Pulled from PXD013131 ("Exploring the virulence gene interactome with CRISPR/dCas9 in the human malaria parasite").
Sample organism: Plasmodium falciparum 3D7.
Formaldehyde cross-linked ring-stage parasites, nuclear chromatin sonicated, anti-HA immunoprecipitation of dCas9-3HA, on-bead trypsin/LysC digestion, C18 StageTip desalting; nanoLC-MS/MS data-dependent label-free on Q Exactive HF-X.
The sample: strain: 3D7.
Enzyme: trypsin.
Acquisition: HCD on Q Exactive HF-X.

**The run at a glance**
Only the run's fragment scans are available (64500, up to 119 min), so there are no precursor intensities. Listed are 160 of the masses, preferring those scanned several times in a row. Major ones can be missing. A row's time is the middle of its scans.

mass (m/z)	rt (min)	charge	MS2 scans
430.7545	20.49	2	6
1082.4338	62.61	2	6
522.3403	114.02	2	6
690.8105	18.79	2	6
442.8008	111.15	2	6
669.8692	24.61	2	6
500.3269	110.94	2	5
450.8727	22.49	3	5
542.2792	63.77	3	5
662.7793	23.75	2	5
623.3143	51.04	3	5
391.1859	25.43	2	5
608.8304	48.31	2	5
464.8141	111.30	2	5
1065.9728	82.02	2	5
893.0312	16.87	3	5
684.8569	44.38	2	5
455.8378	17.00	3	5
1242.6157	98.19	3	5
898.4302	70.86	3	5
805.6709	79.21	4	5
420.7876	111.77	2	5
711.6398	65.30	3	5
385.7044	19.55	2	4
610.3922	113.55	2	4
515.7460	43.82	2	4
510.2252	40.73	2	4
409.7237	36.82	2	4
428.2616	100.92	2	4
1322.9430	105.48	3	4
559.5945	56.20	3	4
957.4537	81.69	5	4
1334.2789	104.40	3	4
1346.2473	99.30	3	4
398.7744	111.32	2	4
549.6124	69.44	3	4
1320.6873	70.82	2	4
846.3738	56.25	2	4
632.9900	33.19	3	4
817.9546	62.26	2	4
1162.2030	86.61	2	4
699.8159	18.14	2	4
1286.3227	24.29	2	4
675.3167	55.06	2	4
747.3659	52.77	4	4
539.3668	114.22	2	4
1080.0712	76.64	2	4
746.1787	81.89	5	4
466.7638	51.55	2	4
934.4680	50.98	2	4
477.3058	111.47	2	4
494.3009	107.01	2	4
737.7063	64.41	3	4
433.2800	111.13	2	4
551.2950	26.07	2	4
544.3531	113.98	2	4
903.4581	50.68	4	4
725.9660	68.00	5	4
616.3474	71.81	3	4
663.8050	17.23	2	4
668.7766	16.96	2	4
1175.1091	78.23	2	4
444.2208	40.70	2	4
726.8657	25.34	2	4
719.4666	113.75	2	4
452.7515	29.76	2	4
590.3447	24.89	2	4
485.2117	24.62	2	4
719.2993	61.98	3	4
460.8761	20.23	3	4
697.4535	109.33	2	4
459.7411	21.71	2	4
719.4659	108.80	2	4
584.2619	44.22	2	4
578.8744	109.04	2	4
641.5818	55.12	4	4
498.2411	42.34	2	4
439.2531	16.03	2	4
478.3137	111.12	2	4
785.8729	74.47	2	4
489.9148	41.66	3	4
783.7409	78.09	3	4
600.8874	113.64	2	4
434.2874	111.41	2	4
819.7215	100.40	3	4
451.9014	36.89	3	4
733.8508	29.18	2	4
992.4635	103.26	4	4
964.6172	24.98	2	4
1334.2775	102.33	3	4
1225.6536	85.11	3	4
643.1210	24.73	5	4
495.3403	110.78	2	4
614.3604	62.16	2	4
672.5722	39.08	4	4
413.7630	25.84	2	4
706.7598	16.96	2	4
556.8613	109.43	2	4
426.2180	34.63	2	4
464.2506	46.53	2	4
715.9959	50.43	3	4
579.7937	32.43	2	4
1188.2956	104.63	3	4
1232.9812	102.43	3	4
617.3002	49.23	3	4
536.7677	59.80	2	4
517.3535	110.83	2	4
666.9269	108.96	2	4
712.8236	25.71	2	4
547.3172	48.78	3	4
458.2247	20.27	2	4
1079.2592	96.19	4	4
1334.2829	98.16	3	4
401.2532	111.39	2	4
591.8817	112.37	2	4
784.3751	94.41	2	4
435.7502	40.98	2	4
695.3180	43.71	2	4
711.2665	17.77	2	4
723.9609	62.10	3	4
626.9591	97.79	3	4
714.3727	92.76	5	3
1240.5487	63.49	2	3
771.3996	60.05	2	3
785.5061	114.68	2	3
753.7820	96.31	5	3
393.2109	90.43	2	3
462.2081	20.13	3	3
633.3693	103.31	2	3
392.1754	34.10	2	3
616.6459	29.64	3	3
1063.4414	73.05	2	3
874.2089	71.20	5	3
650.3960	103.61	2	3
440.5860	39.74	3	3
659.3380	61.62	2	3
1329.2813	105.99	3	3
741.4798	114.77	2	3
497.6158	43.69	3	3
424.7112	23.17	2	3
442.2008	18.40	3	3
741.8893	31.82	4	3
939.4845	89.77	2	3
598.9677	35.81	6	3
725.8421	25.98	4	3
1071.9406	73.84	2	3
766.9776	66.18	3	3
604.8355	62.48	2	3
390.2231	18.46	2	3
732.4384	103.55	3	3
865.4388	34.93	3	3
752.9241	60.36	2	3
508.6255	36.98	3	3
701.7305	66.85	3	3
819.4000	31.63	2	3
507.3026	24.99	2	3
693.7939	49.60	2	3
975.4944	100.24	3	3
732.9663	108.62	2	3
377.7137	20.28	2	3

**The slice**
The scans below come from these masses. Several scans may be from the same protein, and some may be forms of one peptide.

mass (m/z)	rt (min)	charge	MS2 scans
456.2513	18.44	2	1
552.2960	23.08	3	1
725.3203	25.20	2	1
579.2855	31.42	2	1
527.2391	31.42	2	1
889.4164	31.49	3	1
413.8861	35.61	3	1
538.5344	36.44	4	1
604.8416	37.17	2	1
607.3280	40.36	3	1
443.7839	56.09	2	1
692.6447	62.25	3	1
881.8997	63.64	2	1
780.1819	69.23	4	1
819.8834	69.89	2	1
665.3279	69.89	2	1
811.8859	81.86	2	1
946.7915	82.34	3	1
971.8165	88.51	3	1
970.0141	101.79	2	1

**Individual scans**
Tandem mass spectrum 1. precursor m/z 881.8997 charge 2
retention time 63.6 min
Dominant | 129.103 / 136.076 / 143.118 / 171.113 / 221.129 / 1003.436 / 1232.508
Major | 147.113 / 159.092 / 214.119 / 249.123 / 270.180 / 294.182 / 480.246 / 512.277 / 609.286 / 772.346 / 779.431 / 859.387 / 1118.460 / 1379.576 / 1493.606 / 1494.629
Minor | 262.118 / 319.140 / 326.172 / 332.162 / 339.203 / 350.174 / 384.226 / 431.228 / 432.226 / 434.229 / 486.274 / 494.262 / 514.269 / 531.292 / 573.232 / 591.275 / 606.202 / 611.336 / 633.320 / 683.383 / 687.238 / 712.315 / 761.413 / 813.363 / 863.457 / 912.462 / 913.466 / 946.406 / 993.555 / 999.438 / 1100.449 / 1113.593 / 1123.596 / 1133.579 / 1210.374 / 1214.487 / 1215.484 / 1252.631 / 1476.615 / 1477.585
Fragment matches: a2 143.118, immonium Y 136.076, b2 171.113, y11 1232.508, y9 1003.436, y1-18 129.103, y4 480.246, int. VN 214.119, y10 1118.460, y13 1493.606, y12 1379.576, y2 294.182, y1 147.113, y7 859.387, y6 772.346, y5 609.286, b3 270.180, int. NF 262.118, y11-17 1215.484, y8 946.406, b5 531.292, b4 384.226, b5-17 514.269, y10-18 1100.449, y11-18 1214.487, y5-18 591.275
Suggested sequence: GIVNFNDGSSYEGEFK
How sure: near certain

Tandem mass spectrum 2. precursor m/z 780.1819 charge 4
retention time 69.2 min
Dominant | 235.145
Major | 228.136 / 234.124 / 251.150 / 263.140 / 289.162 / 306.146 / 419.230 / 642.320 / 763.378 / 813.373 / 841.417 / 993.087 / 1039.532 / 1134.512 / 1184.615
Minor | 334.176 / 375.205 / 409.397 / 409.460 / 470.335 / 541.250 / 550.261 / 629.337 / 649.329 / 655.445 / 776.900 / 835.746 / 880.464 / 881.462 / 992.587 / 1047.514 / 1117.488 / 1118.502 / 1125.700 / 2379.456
Fragment matches: b2 251.150, y18(2+) 13C 993.087, b7 763.378, b6 649.329, y4 470.335, y10 1125.700, y6 655.445, b5 550.261, y18(2+) 992.587
Suggested sequence: HLPSDVNGNSLANTVNFVILNKDGKPILK
How sure: very likely

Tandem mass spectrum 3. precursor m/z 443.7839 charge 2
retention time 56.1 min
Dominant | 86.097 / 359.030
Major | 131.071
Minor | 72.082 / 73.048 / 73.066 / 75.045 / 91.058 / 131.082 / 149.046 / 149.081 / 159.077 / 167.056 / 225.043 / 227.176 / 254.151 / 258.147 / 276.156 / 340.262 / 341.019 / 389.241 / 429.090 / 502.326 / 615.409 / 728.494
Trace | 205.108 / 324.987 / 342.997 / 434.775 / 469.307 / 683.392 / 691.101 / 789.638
Fragment matches: immonium L/I 86.097, y5 615.409, a2 131.082, y4 502.326, b3-18 254.151, y3 389.241, b2 159.077, y2 276.156, y6 728.494, int. LLL 340.262, y2-18 258.147, int. LLLE 469.307, prec-18(2+) 434.775
Suggested sequence: GTLLLLEK
How sure: near certain

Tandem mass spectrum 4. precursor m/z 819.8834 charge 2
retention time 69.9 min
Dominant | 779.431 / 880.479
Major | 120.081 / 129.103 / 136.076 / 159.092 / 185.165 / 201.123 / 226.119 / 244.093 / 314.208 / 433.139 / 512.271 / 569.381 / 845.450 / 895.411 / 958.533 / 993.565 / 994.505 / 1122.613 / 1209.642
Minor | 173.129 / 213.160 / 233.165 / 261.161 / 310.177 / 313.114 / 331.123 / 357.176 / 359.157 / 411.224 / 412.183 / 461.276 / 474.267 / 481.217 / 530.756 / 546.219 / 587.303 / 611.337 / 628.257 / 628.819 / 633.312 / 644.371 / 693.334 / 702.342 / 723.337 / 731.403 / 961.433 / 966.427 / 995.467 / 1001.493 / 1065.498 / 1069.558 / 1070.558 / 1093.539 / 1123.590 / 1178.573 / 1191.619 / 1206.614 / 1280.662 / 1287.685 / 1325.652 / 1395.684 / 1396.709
Fragment matches: b3 433.139, immonium Y 136.076, y7 895.411, immonium F 120.081, y9 1093.539, y5 633.312, b4 546.219, y10 1206.614, b5-17 628.257
Suggested sequence: [+42.0106]-M[+15.9949]NELVVFDTYHGR
How sure: very likely
Looks chimeric with: VLETHEDHVITEVLNSAVIGER, 3+, precursor 820.76. Ions: b2 213.160, y4 474.267, y6 644.371, y7 731.403, y8 845.450, y9 958.533, b8 961.433, y12 1287.685

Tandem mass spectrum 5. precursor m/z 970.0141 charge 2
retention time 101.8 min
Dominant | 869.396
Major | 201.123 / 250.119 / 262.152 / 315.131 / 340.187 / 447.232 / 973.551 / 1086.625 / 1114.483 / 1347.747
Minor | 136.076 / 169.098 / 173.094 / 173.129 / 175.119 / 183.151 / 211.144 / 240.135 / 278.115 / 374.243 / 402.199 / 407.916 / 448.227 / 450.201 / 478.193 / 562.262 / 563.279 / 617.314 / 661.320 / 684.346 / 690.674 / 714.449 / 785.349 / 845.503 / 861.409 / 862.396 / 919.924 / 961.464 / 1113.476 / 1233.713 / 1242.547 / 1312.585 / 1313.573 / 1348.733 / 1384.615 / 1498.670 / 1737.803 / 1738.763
Fragment matches: b3 315.131, y11 1347.747, y8 973.551, y9 1086.625, a4 450.201, y3 374.243, immonium Y 136.076, b4 478.193, y10 1233.713, y6 714.449, a2 173.094, y7 845.503
Suggested sequence: AENYLNFLQMNLLNLK via the M+1 peak
How sure: near certain

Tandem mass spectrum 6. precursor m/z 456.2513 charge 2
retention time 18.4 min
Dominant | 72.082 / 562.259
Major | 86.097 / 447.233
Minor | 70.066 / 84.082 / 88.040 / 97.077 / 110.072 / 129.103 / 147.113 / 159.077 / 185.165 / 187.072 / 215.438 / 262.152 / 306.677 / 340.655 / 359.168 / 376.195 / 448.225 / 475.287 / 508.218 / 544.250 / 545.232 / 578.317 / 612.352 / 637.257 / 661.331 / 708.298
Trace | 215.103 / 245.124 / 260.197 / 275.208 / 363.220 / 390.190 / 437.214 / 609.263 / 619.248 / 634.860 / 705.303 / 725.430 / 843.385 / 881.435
Fragment matches: immonium L/I 86.097, y1-18 129.103, immonium H 110.072, a2 159.077, y1 147.113, b2 187.072, immonium K-17 84.082, y5 612.352, y4 475.287, y5(2+) 306.677, y6(2+) 363.220, b4 437.214, y2 260.197, y6 725.430
Suggested sequence: GEIHSQIK
How sure: near certain

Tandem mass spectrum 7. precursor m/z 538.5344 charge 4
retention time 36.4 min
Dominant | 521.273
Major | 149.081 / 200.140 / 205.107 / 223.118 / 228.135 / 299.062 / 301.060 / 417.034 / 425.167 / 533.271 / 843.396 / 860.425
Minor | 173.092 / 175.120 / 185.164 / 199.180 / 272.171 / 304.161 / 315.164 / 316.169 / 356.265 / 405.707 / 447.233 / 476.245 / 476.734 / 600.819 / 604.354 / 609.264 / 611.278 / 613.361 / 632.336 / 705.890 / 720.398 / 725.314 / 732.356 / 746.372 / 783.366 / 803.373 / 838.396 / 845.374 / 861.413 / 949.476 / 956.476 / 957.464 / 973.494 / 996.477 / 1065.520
Fragment matches: y7 860.425, b9(2+) 533.271, y7-17 843.396, b5 611.278, y8 973.494, y6 746.372, b7 838.396, b8(2+) 476.245, y5 632.336, b9 1065.520, b6 725.314, y8-17 956.476, y10(2+) 600.819
Suggested sequence: TKEDHNLINILNNENKNK
How sure: near certain

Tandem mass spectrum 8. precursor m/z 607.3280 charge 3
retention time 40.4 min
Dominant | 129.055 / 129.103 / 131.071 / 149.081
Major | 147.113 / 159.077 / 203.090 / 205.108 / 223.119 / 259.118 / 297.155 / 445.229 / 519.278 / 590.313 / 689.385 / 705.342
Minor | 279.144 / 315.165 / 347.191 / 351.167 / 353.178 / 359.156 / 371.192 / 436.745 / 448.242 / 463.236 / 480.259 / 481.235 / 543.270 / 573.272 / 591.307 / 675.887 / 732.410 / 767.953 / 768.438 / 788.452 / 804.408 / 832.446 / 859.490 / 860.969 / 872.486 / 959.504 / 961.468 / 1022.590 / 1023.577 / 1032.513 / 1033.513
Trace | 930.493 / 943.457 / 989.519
Fragment matches: y1-18 129.103, y6 590.313, y7 689.385, y1 147.113, int. KGE-18 297.155, y5 519.278, y4 448.242, y8 788.452, y9 859.490, y3 347.191, int. KGE 315.165, b10 13C 1033.513, b10 1032.513, b8 832.446
Suggested sequence: TLKGETTTEAVVAATAEK
How sure: likely

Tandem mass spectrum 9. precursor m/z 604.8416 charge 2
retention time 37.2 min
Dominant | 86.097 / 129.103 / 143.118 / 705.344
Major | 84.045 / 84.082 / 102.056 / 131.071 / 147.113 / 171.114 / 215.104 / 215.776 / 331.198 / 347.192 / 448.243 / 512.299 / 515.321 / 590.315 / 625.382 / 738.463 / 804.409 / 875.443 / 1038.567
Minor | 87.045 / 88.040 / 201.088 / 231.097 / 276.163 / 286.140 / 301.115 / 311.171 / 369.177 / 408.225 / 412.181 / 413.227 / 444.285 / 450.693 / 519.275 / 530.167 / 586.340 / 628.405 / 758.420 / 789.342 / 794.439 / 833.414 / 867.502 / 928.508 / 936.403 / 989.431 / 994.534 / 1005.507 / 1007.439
Fragment matches: a2 143.118, immonium L/I 86.097, immonium E 102.056, y5 625.382, b2 171.114, y4 512.299, y9 1038.567, y6 738.463, immonium E-18 84.045, y3 413.227, int. GNE 301.115, y2 276.163, y7 867.502
Suggested sequence: GIGNEIIVHTR
How sure: near certain

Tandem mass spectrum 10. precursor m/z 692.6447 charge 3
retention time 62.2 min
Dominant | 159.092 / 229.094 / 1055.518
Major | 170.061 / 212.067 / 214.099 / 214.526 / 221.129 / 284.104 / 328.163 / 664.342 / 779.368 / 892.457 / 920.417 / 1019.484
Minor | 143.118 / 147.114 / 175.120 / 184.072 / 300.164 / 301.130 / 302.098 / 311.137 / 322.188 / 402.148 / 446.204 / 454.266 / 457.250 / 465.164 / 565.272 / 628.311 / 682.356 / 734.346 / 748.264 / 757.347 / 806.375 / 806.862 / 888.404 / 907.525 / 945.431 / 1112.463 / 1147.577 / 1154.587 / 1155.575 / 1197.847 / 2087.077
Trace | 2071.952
Fragment matches: immonium W 159.092, y7 920.417, b2-17 284.104, y8 1019.484, y1 147.114, y6 757.347, b2 301.130, y5 628.311, int. YGED 465.164, y13(2+) 806.375, y9 1147.577, y3 457.250, int. GED 302.098, b6-17 748.264
Suggested sequence: WNYGEDYKVYEGNYFK via the M+1 peak
How sure: near certain

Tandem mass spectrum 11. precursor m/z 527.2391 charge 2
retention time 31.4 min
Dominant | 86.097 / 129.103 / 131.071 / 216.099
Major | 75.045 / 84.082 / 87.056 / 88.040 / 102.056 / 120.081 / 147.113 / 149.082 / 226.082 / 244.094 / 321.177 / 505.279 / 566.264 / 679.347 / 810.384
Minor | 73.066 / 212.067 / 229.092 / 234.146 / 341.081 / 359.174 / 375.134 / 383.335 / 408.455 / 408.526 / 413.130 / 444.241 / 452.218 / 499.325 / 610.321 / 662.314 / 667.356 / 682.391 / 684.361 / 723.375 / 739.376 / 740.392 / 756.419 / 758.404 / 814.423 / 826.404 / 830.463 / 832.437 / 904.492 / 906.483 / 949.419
Fragment matches: immonium L/I 86.097, y1-18 129.103, a2 216.099, b2 244.094, y7 810.384, y6 679.347, immonium K-17 84.082, y1 147.113, y5 566.264, immonium E 102.056, a1 87.056, y3 321.177, b2-18 226.082, y4 452.218, int. MIN 359.174, y2 234.146, b3 375.134, y6-17 662.314
Suggested sequence: NEMINMSSK
How sure: near certain

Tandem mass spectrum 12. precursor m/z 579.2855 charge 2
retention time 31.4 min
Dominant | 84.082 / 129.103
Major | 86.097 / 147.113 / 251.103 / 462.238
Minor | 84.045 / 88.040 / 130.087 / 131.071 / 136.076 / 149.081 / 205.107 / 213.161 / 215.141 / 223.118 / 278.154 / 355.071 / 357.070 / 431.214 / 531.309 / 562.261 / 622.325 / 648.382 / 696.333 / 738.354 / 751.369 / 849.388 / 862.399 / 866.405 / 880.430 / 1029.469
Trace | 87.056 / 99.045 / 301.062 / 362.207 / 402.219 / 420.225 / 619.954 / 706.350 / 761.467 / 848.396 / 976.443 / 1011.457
Fragment matches: y1-18 129.103, immonium K-17 84.082, y1 147.113, y4 462.238, immonium Y 136.076, y1-17 130.087, y8 1029.469, y6 738.354, y7 866.405, y2 278.154, y7-17 849.388, immonium E-18 84.045, b7 880.430, b7-18 862.399, b5 696.333, y7-18 848.396, b3 420.225, b3-18 402.219, b8 1011.457
Suggested sequence: KYQFEPSMK
How sure: near certain

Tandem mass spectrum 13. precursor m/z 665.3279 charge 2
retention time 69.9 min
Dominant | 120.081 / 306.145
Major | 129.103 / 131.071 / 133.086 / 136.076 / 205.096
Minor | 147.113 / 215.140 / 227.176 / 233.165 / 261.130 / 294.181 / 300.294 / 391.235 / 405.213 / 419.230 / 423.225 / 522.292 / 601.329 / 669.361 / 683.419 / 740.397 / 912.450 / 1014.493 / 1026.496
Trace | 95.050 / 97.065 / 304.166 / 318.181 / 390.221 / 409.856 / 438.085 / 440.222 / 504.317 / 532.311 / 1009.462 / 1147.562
Fragment matches: immonium F 120.081, y1-18 129.103, b2 205.096, y1 147.113, y9 1026.496, y2 294.181, y8 912.450, y3 423.225, y6 740.397, y4 522.292, y5 669.361, y3-18 405.213, b3 304.166, y9-17 1009.462, int. AFV 318.181
Suggested sequence: FGVNGDAFVEFK
How sure: near certain

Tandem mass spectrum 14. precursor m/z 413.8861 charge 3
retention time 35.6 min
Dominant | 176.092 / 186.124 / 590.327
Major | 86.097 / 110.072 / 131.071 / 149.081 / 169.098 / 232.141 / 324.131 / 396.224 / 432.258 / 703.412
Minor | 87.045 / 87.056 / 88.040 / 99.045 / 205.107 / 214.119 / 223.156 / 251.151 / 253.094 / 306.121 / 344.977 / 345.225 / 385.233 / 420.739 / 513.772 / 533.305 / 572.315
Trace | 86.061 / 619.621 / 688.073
Fragment matches: a2 186.124, y6 590.327, immonium L/I 86.097, int. ADH 324.131, immonium H 110.072, y7 703.412, y4 432.258, y2 232.141, y8(2+) 420.739, y3 345.225, y10(2+) 513.772, int. DH 253.094, y5 533.305, b2 214.119, a1 87.056, int. HL 251.151, y6-18 572.315, int. HL-28 223.156, immonium D 88.040
Suggested sequence: NVADHLGTSLGR
How sure: near certain

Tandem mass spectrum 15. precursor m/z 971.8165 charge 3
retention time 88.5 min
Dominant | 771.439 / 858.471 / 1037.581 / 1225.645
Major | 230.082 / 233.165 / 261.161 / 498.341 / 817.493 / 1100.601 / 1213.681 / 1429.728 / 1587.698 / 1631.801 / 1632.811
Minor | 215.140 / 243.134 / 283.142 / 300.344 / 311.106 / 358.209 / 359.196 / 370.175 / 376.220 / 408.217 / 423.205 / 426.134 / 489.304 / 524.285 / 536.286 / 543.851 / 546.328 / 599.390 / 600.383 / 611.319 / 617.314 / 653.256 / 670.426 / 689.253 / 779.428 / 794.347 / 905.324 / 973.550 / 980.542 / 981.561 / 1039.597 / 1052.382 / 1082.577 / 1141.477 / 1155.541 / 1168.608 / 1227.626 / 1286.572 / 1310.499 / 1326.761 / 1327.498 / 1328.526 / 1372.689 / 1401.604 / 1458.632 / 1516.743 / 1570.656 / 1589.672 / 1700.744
Fragment matches: y7 771.439, y8 858.471, y10 1100.601, y11 1213.681, b2 261.161, b14 1587.698, a2 233.165, y5 546.328, int. EI 243.134, b14(2+) 794.347, y3 376.220, int. EI-28 215.140, b12 1401.604, y3-18 358.209, y3-17 359.196, b15 1700.744, int. SPQG 370.175, int. PQG 283.142, b10 1155.541, y10-18 1082.577, b5 536.286, b11 1286.572, y12 1326.761, int. FFGA 423.205, y4 489.304, int. PQGIQ 524.285, b13 1458.632, b14-17 1570.656
Suggested sequence: IFFGAFKDDNMDGEILEISPQGIQTK
How sure: near certain

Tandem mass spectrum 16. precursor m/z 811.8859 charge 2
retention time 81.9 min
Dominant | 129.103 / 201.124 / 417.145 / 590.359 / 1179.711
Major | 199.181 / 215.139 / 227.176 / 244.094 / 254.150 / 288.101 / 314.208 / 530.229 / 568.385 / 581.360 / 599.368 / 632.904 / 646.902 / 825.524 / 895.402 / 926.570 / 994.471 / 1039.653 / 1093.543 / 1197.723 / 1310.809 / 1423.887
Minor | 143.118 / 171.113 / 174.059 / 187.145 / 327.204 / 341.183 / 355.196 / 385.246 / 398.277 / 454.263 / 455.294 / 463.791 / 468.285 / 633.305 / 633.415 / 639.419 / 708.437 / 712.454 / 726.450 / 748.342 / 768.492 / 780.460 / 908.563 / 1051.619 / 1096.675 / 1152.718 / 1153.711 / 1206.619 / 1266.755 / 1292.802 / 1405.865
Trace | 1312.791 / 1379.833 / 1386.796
Compared with scan 4, the neutral mass is about 16.00 Da lighter. Shared peaks include that scan's y5, y7, y9 and y10. Shifted by that mass: that scan's b3 to 417.145, b4 to 530.229.
Fragment matches: b3 417.145, y8 994.471, y7 895.402, y9 1093.543, b4 530.229, b2 288.101, y5 633.305, b1 174.059, y6 748.342, y10 1206.619
Suggested sequence: [+42.0106]-MNELVVFDTYHGR
How sure: near certain

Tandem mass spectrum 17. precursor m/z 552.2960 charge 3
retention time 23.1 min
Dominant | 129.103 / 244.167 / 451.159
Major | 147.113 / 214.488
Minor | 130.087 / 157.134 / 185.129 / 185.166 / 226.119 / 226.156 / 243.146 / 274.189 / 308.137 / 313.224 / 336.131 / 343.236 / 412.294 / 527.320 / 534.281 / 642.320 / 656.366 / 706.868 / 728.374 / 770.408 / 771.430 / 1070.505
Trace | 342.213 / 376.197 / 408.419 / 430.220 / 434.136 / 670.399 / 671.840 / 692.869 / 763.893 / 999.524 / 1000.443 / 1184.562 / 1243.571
Fragment matches: y1-18 129.103, y2 244.167, y1 147.113, y2-18 226.156, y7 771.430, y1-17 130.087, b5 527.320, b4 412.294, b3 313.224, y3 343.236, b6 656.366, b7 770.408, y13(2+) 728.374, b10 1070.505, y9 999.524, y11 1243.571, y14(2+) 763.893, b11 1184.562, int. NKV 342.213, y12(2+) 671.840
Suggested sequence: KALVDENNGENKVPK
How sure: near certain

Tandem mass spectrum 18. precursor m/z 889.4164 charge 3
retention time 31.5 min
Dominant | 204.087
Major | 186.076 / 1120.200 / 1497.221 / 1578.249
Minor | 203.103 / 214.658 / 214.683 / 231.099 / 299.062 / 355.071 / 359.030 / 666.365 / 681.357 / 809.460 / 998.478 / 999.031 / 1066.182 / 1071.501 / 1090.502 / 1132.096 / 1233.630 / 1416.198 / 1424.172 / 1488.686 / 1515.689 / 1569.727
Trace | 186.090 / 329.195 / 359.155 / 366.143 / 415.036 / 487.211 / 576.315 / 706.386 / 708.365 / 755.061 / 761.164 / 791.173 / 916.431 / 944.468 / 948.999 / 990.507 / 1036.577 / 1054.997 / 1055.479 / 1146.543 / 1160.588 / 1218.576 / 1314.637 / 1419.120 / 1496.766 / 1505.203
Fragment matches: y6 809.460, y5 681.357, b2 231.099, y18(2+) 1090.502, a2 203.103, b3 359.155, y8 1036.577, y17(2+) 1054.997, y20(2+) 1218.576, y9(2+) 576.315, b4 487.211
Suggested sequence: TEQQANDQQKNDDDNIKYEITR
How sure: very likely

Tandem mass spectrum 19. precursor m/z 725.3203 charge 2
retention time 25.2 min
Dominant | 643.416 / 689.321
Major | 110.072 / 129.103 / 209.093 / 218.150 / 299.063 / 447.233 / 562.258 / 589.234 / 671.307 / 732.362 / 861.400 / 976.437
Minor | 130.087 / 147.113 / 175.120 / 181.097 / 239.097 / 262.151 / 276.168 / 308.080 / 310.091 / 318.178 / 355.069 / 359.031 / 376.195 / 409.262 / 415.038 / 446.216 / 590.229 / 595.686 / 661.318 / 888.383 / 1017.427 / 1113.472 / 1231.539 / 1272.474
Fragment matches: nothing assigned
Suggested sequence: unassigned

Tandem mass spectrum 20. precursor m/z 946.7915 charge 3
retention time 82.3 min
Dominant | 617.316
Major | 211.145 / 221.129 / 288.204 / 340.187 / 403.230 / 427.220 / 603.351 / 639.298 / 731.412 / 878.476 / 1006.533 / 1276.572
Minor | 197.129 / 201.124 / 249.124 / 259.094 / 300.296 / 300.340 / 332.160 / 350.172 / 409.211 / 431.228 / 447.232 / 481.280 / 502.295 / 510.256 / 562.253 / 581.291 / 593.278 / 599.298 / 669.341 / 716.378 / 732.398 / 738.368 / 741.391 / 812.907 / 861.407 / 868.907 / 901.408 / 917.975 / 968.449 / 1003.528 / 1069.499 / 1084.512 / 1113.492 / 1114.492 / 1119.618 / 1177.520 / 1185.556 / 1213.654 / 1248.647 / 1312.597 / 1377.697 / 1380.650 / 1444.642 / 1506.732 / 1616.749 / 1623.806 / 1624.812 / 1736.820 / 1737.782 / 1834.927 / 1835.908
Fragment matches: y7 878.476, y2 288.204, y8 1006.533, y6 731.412, y5 603.351, y3 403.230, y9 1119.618, a2 201.124, b13-17 1444.642, b10 1114.492, y10 1248.647, b8 901.408, b11 1185.556, y12 1506.732, y11 1377.697, y7-17(2+) 431.228, b11(2+) 593.278, y4 502.295
Suggested sequence: DINKNSNDVNAFEEELQFQTVDLR
How sure: near certain

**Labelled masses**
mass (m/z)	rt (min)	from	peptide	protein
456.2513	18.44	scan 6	GEIHSQIK	Eukaryotic translation initiation factor 3 subunit D (Q8IJW4)
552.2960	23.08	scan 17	KALVDENNGENKVPK	Cell division cycle protein 48 homologue, putative (C6KT34)
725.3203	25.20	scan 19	unlabelled	-
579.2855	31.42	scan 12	KYQFEPSMK	Eukaryotic translation initiation factor 3 subunit D (Q8IJW4)
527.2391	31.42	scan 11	NEMINMSSK	Rhoptry neck protein 5 (C0H4V4)
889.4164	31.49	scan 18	TEQQANDQQKNDDDNIKYEITR	Cell division cycle protein 48 homologue, putative (C6KT34)
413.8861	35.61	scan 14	NVADHLGTSLGR	ribose-phosphate diphosphokinase (Q8IE67)
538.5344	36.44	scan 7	TKEDHNLINILNNENKNK	Eukaryotic translation initiation factor 3 subunit D (Q8IJW4)
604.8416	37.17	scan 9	GIGNEIIVHTR	Rhoptry neck protein 5 (C0H4V4)
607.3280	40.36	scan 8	TLKGETTTEAVVAATAEK (uncertain)	-
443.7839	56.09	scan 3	GTLLLLEK	Rhoptry neck protein 5 (C0H4V4)
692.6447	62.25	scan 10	WNYGEDYKVYEGNYFK via the M+1 peak	MORN repeat protein, putative (Q8IKL8)
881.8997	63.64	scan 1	GIVNFNDGSSYEGEFK	MORN repeat protein, putative (Q8IKL8)
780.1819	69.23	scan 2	HLPSDVNGNSLANTVNFVILNKDGKPILK	Rhoptry neck protein 5 (C0H4V4)
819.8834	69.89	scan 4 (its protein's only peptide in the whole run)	[+42.0106]-M[+15.9949]NELVVFDTYHGR	Protein transport protein SEC13 (Q8I5B3) (rests on one peptide)
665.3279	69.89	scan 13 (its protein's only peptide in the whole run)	FGVNGDAFVEFK	GST (rests on one peptide)
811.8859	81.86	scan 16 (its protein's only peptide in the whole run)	[+42.0106]-MNELVVFDTYHGR	Protein transport protein SEC13 (Q8I5B3) (rests on one peptide)
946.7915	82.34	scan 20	DINKNSNDVNAFEEELQFQTVDLR	Eukaryotic translation initiation factor 3 subunit D (Q8IJW4)
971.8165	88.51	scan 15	IFFGAFKDDNMDGEILEISPQGIQTK	MORN repeat protein, putative (Q8IKL8)
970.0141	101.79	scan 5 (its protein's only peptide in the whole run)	AENYLNFLQMNLLNLK via the M+1 peak	Plasmodium RESA N-terminal domain-containing protein (Q8I205) (rests on one peptide)

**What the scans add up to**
- Scans 1, 10 and 15: 3 peptides of MORN repeat protein, putative (PF3D7_1461400, Q8IKL8). These scans cover residues 63-78, 205-220 and 236-261 of its 322 residues.
- Scans 2, 3, 9 and 11: 4 peptides of Rhoptry neck protein 5 (PF3D7_0817700, C0H4V4). These scans cover residues 114-122, 303-310, 1088-1116 and 1144-1154 of its 1156 residues.
- Scans 6, 7, 12 and 20: 4 peptides of Eukaryotic translation initiation factor 3 subunit D (PF3D7_1007900, Q8IJW4). These scans cover residues 34-42, 63-86, 227-244 and 395-402 of its 543 residues.
- Scans 17 and 18: 2 peptides of Cell division cycle protein 48 homologue, putative (PF3D7_0619400, C6KT34). These scans cover residues 8-22 and 739-760 of its 828 residues.